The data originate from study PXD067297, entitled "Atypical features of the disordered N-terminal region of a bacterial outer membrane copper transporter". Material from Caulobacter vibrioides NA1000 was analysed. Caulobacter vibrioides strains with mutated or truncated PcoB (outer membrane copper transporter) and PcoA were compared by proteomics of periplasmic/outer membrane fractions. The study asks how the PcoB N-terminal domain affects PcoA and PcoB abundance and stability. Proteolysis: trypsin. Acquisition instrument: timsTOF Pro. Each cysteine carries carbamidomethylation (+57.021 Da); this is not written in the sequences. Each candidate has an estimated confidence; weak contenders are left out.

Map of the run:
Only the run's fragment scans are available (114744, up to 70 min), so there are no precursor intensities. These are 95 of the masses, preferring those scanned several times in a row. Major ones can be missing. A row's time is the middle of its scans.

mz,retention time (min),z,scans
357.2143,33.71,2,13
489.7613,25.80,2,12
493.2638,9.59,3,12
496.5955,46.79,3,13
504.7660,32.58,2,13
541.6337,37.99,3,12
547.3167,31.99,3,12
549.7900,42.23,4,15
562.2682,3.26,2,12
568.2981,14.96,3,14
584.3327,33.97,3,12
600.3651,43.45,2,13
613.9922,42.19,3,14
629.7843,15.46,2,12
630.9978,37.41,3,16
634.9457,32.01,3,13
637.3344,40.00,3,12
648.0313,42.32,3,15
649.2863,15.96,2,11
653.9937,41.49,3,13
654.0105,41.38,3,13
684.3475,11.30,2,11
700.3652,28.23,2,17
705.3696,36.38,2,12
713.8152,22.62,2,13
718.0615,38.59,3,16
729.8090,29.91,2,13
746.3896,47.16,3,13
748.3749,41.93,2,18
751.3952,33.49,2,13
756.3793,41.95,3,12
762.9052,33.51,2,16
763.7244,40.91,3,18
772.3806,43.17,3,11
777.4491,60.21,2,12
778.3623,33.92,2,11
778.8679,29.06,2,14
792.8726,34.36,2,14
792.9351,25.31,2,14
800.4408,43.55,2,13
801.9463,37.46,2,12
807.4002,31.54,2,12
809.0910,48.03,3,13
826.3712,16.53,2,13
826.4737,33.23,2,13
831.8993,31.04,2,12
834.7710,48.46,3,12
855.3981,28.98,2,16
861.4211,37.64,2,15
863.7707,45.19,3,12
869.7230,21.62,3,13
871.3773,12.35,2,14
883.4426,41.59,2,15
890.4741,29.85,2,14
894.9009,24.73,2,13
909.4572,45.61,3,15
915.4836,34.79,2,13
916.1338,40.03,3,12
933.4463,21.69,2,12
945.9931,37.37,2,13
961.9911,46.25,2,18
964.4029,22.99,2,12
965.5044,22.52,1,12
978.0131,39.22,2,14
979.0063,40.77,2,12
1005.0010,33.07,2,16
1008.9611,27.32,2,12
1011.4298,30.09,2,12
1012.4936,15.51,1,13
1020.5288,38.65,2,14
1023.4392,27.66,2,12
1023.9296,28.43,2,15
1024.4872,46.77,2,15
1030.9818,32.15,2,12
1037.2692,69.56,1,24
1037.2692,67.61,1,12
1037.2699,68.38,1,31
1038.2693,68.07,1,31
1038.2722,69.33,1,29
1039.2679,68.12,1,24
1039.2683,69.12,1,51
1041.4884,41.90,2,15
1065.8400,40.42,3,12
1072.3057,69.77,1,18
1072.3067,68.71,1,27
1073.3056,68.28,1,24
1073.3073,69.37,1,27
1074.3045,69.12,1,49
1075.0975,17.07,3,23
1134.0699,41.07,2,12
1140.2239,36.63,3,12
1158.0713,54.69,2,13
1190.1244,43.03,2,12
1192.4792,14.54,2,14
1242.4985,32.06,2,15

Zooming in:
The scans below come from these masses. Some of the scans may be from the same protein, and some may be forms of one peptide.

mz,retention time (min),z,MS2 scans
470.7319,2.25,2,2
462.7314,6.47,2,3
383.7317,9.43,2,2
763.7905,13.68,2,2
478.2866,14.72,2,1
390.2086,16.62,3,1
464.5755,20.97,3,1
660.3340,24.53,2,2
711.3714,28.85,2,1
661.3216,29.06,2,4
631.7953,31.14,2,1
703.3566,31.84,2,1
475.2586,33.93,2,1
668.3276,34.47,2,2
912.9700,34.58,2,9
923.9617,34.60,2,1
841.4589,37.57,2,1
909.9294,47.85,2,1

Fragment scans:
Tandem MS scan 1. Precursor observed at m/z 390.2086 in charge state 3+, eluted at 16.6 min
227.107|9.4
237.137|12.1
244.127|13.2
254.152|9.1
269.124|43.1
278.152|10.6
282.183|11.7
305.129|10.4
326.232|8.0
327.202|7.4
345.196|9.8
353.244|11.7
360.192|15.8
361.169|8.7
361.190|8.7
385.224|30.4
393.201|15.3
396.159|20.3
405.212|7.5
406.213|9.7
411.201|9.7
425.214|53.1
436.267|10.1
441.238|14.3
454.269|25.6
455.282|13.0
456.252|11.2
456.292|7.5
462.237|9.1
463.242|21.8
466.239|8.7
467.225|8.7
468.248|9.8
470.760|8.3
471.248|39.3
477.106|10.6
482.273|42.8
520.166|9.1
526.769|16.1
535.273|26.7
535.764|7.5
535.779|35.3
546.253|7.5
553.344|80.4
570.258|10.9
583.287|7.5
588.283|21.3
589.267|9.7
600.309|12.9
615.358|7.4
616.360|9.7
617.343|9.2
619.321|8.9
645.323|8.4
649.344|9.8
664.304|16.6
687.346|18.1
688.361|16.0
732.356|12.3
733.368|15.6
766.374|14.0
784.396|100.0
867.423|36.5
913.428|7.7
Fragment ions: y3 +SYR at 425.21; y4 +Y at 588.28; y5 +V at 687.35; y6 +P at 784.40; y7^2 +R at 470.76; y8^2 +E at 535.27; b3 +VER at 385.22; b4 +P at 482.27; y4-H2O at 570.26; y6-H2O at 766.37; y7-NH3^2 at 462.24; y8-NH3^2 at 526.77; int(PVY) at 360.19; y8^2+i at 535.78
Proposed peptide: VERPVYSYR 99%
Protein: cytochrome-c oxidase (ccoN, A0A0H3C9F7)

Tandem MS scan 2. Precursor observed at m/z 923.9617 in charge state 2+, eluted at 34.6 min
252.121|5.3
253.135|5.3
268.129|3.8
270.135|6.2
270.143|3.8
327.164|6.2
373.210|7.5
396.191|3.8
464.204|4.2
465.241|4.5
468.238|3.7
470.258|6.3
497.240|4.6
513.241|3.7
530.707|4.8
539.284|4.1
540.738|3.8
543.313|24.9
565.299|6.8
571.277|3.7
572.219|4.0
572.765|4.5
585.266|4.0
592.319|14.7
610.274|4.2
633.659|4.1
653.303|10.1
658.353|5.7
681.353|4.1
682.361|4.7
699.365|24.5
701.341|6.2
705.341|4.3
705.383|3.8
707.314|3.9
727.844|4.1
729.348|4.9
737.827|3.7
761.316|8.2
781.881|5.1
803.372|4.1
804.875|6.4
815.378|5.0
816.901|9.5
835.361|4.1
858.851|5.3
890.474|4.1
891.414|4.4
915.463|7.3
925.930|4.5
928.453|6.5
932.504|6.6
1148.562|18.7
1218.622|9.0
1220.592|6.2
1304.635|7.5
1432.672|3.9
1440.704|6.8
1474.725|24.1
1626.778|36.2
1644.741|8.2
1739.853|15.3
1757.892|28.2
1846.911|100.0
Fragment ions: y6 at 543.31; y13 at 1148.56; y17 at 1474.73; b4 at 373.21; b5 +P at 470.26; b8 +SAA at 699.37; b15 at 1304.64; b20 at 1757.89; b6-H2O at 539.28; b8-H2O at 681.35; b19-H2O at 1626.78; b20-H2O at 1739.85; prec-NH3^2 at 915.46
Proposed peptide: TIASPSAAPADASAAPATAIA with a sodium ion in place of a proton (+21.982 Da); the site is not settled 40% / another sequence or form 60%
Protein: cytochrome-c oxidase (ccoN, A0A0H3C9F7), if the peptide is right

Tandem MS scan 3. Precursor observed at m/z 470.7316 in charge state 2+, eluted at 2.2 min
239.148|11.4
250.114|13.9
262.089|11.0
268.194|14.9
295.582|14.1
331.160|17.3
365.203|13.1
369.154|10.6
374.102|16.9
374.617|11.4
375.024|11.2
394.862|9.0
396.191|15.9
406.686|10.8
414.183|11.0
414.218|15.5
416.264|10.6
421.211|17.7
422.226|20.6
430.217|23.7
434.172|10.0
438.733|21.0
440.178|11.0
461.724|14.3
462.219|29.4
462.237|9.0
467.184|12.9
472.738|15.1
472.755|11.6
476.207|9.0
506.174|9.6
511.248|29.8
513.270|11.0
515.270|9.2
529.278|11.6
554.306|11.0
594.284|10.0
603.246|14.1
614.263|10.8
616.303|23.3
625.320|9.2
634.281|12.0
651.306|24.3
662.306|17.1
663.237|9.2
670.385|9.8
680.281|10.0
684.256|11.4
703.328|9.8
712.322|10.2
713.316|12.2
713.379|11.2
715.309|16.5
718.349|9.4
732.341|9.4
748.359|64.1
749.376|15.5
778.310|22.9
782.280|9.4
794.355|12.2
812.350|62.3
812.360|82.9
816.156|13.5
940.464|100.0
Fragment ions: y4 at 511.25; y6 +GM(+15.99) at 715.31; y7 +P at 812.36; y7^2 at 406.69; b4 at 430.22; b7 +YSN at 794.36; y3-NH3 at 331.16; y7-CH4SO at 748.36; b5-CH4SO at 529.28; b6-H2O at 662.31; prec-CH4SO^2 at 438.73; prec-H2O^2 at 461.72; prec-NH3^2 at 462.22; prec at 940.46
Proposed peptide: KPGM(+15.99)YSNK 98%
Protein: cytochrome-c oxidase (ccoN, A0A0H3C9F7)

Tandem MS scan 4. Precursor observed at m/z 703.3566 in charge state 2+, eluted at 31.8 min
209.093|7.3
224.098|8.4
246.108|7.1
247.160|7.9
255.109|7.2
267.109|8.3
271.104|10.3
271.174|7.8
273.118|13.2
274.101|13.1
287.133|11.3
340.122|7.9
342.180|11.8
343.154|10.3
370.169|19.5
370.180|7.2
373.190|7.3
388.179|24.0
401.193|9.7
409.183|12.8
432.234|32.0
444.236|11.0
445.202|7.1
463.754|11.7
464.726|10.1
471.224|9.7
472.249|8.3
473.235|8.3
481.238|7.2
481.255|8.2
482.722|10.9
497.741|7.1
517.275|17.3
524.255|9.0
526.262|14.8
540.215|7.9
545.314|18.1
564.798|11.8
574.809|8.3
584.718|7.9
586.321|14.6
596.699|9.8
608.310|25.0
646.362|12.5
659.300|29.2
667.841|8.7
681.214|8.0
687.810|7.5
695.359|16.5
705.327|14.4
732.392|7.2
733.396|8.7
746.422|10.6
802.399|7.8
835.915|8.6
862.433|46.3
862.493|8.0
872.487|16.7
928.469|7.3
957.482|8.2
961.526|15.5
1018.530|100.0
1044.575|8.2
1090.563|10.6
Fragment ions: y3 +WAR at 432.23; y4 +I at 545.31; y5 +T at 646.36; y7 +DT at 862.43; y8 +V at 961.53; y8^2 at 481.26; y9 +G at 1018.53; y13^2 at 667.84; b5 at 388.18; b6 +G at 445.20; b8 +VD at 659.30; y8-H2O^2 at 472.25; y11-H2O^2 at 564.80; y12-H2O^2 at 608.31; b5-H2O at 370.17; b7-H2O at 526.26; int(TSG) at 246.11; int(SGAG) at 273.12
Proposed peptide: ATSGAGVDTTIWAR 99%
Protein: Cytosolic protein (CCNA_01219, A0A0H3C6T2)

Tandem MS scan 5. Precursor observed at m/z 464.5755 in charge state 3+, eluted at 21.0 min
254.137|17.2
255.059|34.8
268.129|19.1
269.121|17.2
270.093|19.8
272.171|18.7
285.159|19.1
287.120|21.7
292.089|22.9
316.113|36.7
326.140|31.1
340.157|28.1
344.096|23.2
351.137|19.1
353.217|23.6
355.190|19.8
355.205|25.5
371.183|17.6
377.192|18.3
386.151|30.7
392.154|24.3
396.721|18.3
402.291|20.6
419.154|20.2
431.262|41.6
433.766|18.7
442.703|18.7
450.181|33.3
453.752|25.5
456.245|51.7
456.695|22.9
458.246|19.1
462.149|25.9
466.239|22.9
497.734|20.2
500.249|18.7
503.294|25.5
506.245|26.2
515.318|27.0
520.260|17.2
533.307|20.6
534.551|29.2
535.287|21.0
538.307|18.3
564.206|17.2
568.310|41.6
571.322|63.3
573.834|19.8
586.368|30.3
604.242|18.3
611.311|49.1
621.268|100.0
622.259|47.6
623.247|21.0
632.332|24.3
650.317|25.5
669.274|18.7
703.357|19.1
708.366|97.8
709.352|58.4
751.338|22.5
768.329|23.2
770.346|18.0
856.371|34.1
Fragment ions: nothing assigned
Proposed peptide: unknown

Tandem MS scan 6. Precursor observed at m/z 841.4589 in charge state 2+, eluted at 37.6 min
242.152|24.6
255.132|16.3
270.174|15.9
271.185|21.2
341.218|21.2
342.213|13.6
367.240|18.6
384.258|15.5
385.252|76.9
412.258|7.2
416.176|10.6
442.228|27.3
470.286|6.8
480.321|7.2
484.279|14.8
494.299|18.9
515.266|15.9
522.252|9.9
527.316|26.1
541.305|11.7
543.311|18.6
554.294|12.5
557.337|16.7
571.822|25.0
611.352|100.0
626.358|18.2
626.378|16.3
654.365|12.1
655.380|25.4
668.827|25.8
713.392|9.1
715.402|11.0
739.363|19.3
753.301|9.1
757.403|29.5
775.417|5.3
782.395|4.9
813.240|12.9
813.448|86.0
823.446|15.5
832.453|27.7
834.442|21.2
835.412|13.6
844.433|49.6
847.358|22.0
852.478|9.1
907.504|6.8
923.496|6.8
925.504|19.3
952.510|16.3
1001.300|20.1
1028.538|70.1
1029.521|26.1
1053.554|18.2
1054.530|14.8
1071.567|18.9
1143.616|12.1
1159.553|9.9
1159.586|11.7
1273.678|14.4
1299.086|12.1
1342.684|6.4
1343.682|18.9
Fragment ions: y3 +PIR at 385.25; y5 +PE at 611.35; y7 +TT at 813.45; y9 +SQ at 1028.54; b4 at 341.22; b5 +A at 412.26; b6 +E at 541.31; b11 at 1071.57; y8-H2O at 923.50; b10-H2O at 952.51; b11-H2O at 1053.55; b11-NH3 at 1054.53; a5 at 384.26; prec-H2O^2 at 832.45; int(VAA) at 242.15
Proposed peptide: GLVAAELSQTTPEPIR 90%
Protein: Cytosolic protein (CCNA_01219, A0A0H3C6T2)

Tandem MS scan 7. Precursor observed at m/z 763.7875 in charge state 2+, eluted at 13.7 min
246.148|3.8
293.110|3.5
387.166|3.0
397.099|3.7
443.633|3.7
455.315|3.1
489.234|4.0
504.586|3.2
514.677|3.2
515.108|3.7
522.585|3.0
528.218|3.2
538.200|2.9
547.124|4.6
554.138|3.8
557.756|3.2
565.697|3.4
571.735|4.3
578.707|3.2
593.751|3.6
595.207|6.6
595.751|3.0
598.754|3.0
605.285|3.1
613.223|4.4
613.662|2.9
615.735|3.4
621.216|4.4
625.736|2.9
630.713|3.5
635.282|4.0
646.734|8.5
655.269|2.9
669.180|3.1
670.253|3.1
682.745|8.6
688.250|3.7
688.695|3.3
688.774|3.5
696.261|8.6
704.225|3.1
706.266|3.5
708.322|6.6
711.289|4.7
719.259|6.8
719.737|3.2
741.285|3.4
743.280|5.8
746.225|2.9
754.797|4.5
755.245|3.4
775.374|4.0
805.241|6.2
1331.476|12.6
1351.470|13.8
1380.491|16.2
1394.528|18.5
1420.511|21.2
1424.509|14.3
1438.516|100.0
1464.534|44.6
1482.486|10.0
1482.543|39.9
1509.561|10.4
Fragment ions: nothing assigned
Proposed peptide: no peptide assigned

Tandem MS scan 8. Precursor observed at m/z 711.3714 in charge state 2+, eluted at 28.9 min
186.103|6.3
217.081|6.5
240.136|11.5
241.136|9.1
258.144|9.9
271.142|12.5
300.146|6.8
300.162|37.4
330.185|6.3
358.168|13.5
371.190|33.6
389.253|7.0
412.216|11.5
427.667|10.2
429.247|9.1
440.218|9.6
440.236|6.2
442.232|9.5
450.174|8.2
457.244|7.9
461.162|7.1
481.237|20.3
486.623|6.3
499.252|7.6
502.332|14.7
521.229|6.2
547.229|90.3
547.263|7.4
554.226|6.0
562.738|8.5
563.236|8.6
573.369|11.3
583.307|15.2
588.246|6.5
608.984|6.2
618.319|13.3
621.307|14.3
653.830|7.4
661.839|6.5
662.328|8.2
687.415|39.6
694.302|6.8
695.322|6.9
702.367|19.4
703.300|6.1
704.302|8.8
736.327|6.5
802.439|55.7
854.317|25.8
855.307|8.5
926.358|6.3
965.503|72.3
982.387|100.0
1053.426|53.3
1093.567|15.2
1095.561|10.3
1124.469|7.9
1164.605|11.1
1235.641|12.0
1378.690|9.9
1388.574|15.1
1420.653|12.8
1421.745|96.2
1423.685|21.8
Fragment ions: y3 +ITR at 389.25; y4 +L at 502.33; y5 +A at 573.37; y7 +GG at 687.42; y8 +D at 802.44; y9 +Y at 965.50; y10 +Q at 1093.57; y11 +A at 1164.61; y12 +A at 1235.64; y12^2 at 618.32; y13^2 +S at 661.84; b3 +VSA at 258.14; b5 +AQ at 457.24; b3-H2O at 240.14; b5-NH3 at 440.22; a5 at 429.25; prec-H2O^2 at 702.37; prec at 1421.75; int(AAQ) at 271.14
Proposed peptide: VSAAQYDGGALITR 99%
Protein: RNA polymerase sigma factor (CCNA_00685, A0A0H3C7K2)
Likely also present: ADLAAGACFPCDR (2+, m/z 712.30): b4 at 371.19; b5 at 442.23; y3 at 450.17; b6 at 499.25; y4 at 547.23; y5 at 694.30; y8 at 982.39; y9 at 1053.43; y10 at 1124.47

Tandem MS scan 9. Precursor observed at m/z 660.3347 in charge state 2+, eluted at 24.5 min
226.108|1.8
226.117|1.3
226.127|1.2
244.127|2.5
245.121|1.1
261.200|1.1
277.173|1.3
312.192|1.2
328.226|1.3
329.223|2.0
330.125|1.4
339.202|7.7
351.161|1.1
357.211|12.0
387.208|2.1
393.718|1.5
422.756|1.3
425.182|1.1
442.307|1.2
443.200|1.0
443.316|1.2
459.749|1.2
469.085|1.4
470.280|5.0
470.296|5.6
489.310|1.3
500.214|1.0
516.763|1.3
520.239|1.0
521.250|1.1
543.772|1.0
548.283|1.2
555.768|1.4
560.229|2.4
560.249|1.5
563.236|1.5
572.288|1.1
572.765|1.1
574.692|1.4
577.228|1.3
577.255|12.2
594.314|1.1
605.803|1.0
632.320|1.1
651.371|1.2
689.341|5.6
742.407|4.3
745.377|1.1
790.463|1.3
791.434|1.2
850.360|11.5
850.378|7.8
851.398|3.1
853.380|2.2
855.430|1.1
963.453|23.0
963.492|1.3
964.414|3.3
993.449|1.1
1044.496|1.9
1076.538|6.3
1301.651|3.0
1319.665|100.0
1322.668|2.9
Fragment ions: y4 at 520.24; y5 +G at 577.26; y7 +CI at 850.38; y8 +I at 963.45; y9 +I at 1076.54; b2 +DK at 244.13; b3 +I at 357.21; b4 +I at 470.30; b9 at 1044.50; y5-NH3 at 560.23; y10-NH3^2 at 594.31; b2-H2O at 226.12; b3-H2O at 339.20; prec at 1319.67; int(IIC) at 387.21
Proposed peptide: DKIICIGDETR 99%
Protein: GPH-family phosphatase (CCNA_01715, A0A0H3C789)

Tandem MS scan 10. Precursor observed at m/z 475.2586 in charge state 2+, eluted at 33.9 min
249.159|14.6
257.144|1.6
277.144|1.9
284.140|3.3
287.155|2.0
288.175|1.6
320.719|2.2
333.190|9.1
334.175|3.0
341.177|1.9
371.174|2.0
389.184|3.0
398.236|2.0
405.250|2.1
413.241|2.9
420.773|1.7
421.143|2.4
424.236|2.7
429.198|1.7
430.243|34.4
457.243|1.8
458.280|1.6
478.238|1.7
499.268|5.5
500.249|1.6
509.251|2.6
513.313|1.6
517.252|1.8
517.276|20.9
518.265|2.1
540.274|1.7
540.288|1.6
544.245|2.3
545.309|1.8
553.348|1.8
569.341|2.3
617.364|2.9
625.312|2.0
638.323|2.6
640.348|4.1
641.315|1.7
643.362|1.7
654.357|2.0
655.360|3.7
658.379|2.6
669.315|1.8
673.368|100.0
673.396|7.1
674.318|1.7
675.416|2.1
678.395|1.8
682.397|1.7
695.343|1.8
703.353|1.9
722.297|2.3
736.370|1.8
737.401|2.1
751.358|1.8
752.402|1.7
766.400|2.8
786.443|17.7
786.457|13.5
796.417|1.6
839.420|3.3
Fragment ions: y2 +WK at 333.19; y3 +P at 430.24; y4 +S at 517.28; y6 +GV at 673.37; y7 +L at 786.46; b3 +YLG at 334.18; y4-H2O at 499.27; y4-NH3 at 500.25; y6-H2O at 655.36; a2 at 249.16; int(PW) at 284.14
Proposed peptide: YLGVSPWK 99%
Protein: GPH-family phosphatase (CCNA_01715, A0A0H3C789)

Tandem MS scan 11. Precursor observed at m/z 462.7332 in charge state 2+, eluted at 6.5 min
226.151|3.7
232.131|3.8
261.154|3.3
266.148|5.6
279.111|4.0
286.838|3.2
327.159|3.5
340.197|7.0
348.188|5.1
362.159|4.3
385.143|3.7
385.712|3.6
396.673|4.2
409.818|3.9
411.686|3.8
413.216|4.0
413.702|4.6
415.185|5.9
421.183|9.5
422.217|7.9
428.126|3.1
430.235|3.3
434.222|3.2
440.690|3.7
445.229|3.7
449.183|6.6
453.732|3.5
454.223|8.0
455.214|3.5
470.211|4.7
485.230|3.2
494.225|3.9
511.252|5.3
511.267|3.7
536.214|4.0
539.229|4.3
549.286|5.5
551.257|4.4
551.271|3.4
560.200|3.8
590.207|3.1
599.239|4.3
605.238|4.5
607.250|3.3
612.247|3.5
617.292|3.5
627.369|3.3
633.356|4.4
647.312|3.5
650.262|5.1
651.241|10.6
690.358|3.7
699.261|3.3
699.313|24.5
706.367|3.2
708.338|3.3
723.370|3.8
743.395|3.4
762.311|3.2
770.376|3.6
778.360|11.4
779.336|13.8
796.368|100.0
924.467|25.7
Compared with scan 3, this peptide measures about 16.00 Da lighter. Recurring here: scan 3's y4. Moved by the same mass: that scan's b7 to 778.36, y6 to 699.31, y7 to 796.37.
Fragment ions: y2 +NK at 261.15; y3 +S at 348.19; y4 +Y at 511.25; y6 +GM at 699.31; y7 +P at 796.37; b7 at 778.36; y4-NH3 at 494.23; y7-NH3 at 779.34; b3-NH3 at 266.15; prec-H2O^2 at 453.73; prec-NH3^2 at 454.22; prec at 924.47; int(PGMY) at 449.18; int(PGMYSN) at 650.26
Proposed peptide: KPGMYSNK 99%
Protein: cytochrome-c oxidase (ccoN, A0A0H3C9F7)

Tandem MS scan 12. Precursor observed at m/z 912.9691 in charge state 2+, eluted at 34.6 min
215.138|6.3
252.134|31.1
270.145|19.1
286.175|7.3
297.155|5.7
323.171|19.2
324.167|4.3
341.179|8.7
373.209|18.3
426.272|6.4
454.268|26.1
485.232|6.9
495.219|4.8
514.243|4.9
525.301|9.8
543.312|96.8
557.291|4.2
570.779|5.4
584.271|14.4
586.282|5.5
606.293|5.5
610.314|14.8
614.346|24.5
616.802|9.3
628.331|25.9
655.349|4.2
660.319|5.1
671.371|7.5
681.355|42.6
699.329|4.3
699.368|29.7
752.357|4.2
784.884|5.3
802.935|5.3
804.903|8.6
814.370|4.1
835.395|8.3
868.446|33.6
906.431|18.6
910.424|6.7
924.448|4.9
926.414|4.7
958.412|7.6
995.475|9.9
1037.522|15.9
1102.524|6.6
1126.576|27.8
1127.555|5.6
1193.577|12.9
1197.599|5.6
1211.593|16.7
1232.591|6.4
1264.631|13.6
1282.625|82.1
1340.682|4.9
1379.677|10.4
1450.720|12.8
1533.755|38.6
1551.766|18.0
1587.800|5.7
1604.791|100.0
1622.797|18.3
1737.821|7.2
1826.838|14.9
Fragment ions: y6 at 543.31; y7 +A at 614.35; y13 at 1126.58; y14 +A at 1197.60; b2 +TI at 215.14; b3 +A at 286.18; b4 +S at 373.21; b6 +PS at 557.29; b7 +A at 628.33; b8 +A at 699.37; b14 at 1211.59; b15 +A at 1282.63; b16 +P at 1379.68; b17 +A at 1450.72; b18 +T at 1551.77; b19 +A at 1622.80; y6-H2O at 525.30; b7-H2O at 610.31; b8-H2O at 681.36; b14-H2O at 1193.58; b15-H2O at 1264.63; b18-H2O at 1533.76; b19-H2O at 1604.79; a8 at 671.37; int(PAT-H2O) at 252.13; int(PAT) at 270.15; int(APAT) at 341.18; int(PATAI) at 454.27
Proposed peptide: TIASPSAAPADASAAPATAIA 99%
Protein: cytochrome-c oxidase (ccoN, A0A0H3C9F7)

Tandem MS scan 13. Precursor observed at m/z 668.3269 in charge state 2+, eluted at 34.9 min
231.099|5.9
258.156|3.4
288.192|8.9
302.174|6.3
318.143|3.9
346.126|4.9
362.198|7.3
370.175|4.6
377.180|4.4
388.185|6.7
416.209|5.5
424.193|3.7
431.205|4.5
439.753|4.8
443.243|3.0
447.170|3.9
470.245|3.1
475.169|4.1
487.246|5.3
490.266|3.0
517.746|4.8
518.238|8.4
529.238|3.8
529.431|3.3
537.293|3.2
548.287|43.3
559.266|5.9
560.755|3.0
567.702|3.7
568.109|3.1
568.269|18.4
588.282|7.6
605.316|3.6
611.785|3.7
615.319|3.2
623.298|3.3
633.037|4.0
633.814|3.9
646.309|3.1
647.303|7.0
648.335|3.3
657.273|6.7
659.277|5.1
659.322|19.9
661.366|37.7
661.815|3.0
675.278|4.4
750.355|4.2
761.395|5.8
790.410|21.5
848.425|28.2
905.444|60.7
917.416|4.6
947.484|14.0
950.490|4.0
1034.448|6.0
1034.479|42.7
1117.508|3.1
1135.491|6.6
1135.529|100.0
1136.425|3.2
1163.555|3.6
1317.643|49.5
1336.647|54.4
Fragment ions: y4 at 548.29; y5 +I at 661.37; y6 +E at 790.41; y7 +D at 905.44; y8 +E at 1034.48; y8^2 at 517.75; y9 +T at 1135.53; y9^2 at 568.27; b3 +TVT at 302.17; b4 +E at 431.21; b6 +DE at 675.28; b8 +IE at 917.42; y9-H2O at 1117.51; y9-H2O^2 at 559.27; b6-H2O at 657.27; prec-H2O^2 at 659.32; int(TE) at 231.10; int(TED) at 346.13; int(TEDE) at 475.17
Proposed peptide: TVTEDEIEMLR 99%
Protein: GPH-family phosphatase (CCNA_01715, A0A0H3C789)

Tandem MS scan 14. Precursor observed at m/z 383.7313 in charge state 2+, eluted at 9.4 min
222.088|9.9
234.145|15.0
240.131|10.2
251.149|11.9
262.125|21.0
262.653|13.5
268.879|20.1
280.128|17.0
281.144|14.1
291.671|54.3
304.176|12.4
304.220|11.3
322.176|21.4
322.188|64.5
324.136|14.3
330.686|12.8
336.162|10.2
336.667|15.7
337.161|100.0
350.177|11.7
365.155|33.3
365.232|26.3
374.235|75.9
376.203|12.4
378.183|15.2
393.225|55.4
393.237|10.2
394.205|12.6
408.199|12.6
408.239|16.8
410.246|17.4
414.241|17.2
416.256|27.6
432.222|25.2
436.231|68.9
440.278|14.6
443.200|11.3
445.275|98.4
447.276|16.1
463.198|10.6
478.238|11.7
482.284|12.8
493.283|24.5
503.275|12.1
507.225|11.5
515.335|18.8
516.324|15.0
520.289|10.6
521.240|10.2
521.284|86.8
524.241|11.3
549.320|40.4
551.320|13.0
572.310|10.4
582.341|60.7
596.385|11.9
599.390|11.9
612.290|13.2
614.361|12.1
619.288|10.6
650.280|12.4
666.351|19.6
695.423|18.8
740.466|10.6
Fragment ions: y4 at 374.24; y5 +A at 445.28; y6 +H at 582.34; y6^2 at 291.67; y7 +L at 695.42; b3 +ALH at 322.19; b4 +A at 393.23; b6 +AG at 521.28; b3-H2O at 304.18; b6-H2O at 503.28; a4 at 365.23; int(HAAG) at 337.16
Proposed peptide: ALHAAGVK 99%
Protein: GPH-family phosphatase (CCNA_01715, A0A0H3C789)

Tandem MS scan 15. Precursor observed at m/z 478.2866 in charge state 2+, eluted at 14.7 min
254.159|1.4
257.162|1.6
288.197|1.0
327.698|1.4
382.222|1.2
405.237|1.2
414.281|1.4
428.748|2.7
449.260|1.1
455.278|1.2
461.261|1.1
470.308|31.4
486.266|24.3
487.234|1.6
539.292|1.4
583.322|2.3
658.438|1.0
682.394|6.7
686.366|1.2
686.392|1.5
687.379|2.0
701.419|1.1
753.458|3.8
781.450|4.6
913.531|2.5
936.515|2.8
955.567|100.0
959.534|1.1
Fragment ions: y4 at 470.31; y6 +TD at 686.39; b4 at 486.27; b5 +P at 583.32; b6 +V at 682.39; b7 +V at 781.45; y2-NH3 at 257.16; b7-H2O^2 at 382.22; a7 at 753.46; prec at 955.57
Proposed peptide: LRTDPVVR 99%
Protein: cytochrome-c oxidase (ccoN, A0A0H3C9F7)

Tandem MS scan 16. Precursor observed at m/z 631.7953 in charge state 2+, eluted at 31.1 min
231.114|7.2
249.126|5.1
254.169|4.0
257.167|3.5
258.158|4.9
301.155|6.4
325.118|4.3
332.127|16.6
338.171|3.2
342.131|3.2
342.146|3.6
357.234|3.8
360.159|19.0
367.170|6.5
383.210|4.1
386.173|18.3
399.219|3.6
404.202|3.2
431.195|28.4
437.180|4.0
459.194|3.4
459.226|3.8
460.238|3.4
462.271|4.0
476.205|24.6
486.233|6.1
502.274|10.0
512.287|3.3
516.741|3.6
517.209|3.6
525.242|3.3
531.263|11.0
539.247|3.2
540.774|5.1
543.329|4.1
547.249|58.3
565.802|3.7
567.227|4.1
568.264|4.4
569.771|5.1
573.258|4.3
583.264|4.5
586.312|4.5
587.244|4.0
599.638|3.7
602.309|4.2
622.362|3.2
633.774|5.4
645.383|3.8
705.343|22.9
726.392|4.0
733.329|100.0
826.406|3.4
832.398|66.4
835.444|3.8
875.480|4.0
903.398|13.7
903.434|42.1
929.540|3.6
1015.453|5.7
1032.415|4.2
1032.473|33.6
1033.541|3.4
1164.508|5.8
Fragment ions: y4 at 476.21; y5 +A at 547.25; y6 +W at 733.33; y6^2 at 367.17; y7 +V at 832.40; y8 +A at 903.43; y9 +E at 1032.47; y9^2 at 516.74; b2 +VM at 231.11; b3 +E at 360.16; b4 +A at 431.20; y9-NH3 at 1015.45; y10-H2O^2 at 573.26; b3-H2O at 342.15; int(MEA) at 332.13; int(EAVW) at 486.23
Proposed peptide: VMEAVWADEGR 99%
Protein: Cytosolic protein (CCNA_01219, A0A0H3C6T2)

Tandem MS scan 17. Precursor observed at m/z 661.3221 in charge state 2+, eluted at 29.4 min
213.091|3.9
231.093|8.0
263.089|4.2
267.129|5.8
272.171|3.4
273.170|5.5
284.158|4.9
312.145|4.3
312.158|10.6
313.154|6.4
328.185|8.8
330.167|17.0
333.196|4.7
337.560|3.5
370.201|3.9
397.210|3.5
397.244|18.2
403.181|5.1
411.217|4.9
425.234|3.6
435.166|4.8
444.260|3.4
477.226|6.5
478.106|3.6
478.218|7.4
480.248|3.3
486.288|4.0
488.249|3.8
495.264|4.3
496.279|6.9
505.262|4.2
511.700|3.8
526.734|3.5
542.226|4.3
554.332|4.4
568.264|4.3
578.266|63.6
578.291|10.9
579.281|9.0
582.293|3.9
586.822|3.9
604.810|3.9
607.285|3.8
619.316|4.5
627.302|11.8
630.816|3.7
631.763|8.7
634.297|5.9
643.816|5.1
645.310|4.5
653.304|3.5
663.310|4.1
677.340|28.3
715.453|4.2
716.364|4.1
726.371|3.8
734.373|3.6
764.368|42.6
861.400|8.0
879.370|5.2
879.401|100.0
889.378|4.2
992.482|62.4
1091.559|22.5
Fragment ions: y4 at 477.23; y5 +T at 578.27; y6 +V at 677.34; y7 +S at 764.37; y8 +D at 879.40; y9 +I at 992.48; y10 +V at 1091.56; b3 +ETV at 330.17; b6 +IDS at 645.31; y8-H2O at 861.40; b2-H2O at 213.09; b3-H2O at 312.16; b4-H2O at 425.23; b6-H2O at 627.30; b7-H2O at 726.37; int(VID) at 328.19; int(DSVT) at 403.18
Proposed peptide: ETVIDSVTAACR 99%
Protein: Cytosolic protein (CCNA_01219, A0A0H3C6T2)

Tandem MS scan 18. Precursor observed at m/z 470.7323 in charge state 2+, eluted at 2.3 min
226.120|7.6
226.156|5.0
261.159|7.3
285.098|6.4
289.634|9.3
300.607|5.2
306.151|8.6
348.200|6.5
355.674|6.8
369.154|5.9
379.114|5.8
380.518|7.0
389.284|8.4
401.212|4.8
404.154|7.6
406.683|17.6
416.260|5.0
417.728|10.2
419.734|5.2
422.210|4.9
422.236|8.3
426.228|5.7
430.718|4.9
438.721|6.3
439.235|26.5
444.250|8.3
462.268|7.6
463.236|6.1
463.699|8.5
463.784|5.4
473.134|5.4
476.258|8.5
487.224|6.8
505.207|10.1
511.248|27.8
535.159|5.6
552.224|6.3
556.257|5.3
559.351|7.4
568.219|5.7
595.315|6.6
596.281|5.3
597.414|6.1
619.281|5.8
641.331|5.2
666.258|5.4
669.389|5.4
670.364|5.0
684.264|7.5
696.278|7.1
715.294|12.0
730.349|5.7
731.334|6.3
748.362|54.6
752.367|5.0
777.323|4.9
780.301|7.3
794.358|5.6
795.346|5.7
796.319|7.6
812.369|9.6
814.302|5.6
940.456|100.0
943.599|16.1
The same precursor as scan 3 and at about the same time. The peaks in common include that scan's b7, y4, y6, y7 and y7^2.
Fragment ions: y2 +NK at 261.16; y4 +YS at 511.25; y6 +GM(+15.99) at 715.29; y7 +P at 812.37; y7^2 at 406.68; b2 +KP at 226.16; b7 at 794.36; y7-CH4SO at 748.36; y7-NH3 at 795.35; b7-CH4SO at 730.35; b7-NH3 at 777.32; prec at 940.46
Proposed peptide: KPGM(+15.99)YSNK 98%
Protein: cytochrome-c oxidase (ccoN, A0A0H3C9F7)

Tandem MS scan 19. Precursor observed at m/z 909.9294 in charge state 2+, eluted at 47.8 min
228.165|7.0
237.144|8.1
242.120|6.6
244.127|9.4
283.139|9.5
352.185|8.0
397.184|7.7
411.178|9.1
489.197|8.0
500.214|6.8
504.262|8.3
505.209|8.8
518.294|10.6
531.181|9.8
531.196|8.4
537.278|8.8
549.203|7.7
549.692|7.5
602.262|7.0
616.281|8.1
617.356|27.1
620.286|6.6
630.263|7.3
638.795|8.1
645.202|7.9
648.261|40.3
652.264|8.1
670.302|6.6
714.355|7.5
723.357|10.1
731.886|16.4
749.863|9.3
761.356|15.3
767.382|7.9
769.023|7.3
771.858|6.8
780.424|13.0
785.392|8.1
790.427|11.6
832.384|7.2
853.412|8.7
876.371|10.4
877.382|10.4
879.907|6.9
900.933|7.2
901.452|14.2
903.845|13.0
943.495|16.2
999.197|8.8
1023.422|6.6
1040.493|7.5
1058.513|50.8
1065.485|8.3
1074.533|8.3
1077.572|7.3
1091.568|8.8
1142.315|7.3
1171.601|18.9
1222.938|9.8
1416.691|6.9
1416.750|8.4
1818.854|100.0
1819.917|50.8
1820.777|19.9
Fragment ions: y4 at 518.29; y5 +V at 617.36; y6 +Y at 780.42; y7 +Y at 943.50; y8 +D at 1058.51; y9 +L at 1171.60; b6 at 549.20; b7 +V at 648.26; b8 +L at 761.36; b9 +D at 876.37; y8-H2O at 1040.49; b6-H2O at 531.18; b7-H2O at 630.26; prec-H2O^2 at 900.93; prec at 1818.85; int(SGV) at 244.13; b9+i at 877.38
Proposed peptide: TGDMSGVLDYYVLTER 90%
Protein: Cytosolic protein (CCNA_01219, A0A0H3C6T2)

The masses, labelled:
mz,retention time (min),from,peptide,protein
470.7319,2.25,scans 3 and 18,KPGM(+15.99)YSNK,ccoN
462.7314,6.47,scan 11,KPGMYSNK,ccoN
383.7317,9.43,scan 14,ALHAAGVK,GPH-family phosphatase (A0A0H3C789)
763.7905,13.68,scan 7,not assigned,-
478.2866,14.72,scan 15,LRTDPVVR,ccoN
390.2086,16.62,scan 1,VERPVYSYR,ccoN
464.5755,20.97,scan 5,not assigned,-
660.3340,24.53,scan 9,DKIICIGDETR,GPH-family phosphatase (A0A0H3C789)
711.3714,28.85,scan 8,VSAAQYDGGALITR,RNA polymerase sigma factor (A0A0H3C7K2)
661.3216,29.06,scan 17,ETVIDSVTAACR,Cytosolic protein (A0A0H3C6T2)
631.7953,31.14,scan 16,VMEAVWADEGR,Cytosolic protein (A0A0H3C6T2)
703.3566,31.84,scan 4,ATSGAGVDTTIWAR,Cytosolic protein (A0A0H3C6T2)
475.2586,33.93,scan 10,YLGVSPWK,GPH-family phosphatase (A0A0H3C789)
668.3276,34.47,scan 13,TVTEDEIEMLR,GPH-family phosphatase (A0A0H3C789)
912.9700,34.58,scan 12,TIASPSAAPADASAAPATAIA,ccoN
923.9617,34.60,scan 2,TIASPSAAPADASAAPATAIA with a sodium ion in place of a proton (+21.982 Da) (unlocalised) (only a guess),"ccoN, if the peptide is right"
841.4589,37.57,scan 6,GLVAAELSQTTPEPIR,Cytosolic protein (A0A0H3C6T2)
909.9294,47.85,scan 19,TGDMSGVLDYYVLTER,Cytosolic protein (A0A0H3C6T2)

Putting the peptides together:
- Scans 1, 3, 11, 12, 15 and 18: 4 peptides of cytochrome-c oxidase (ccoN, A0A0H3C9F7). These scans cover residues 300-308, 371-378, 442-449 and 528-548 of its 548 residues. Scan 2 may belong here too.
- Scans 4, 6, 16, 17 and 19: 5 peptides of Cytosolic protein (CCNA_01219, A0A0H3C6T2). These scans cover residues 6-21, 46-61, 105-118, 134-145 and 199-209 of its 293 residues.
- Scans 9, 10, 13 and 14: 4 peptides of GPH-family phosphatase (CCNA_01715, A0A0H3C789). These scans cover residues 48-58, 68-75, 106-113 and 164-174 of its 228 residues.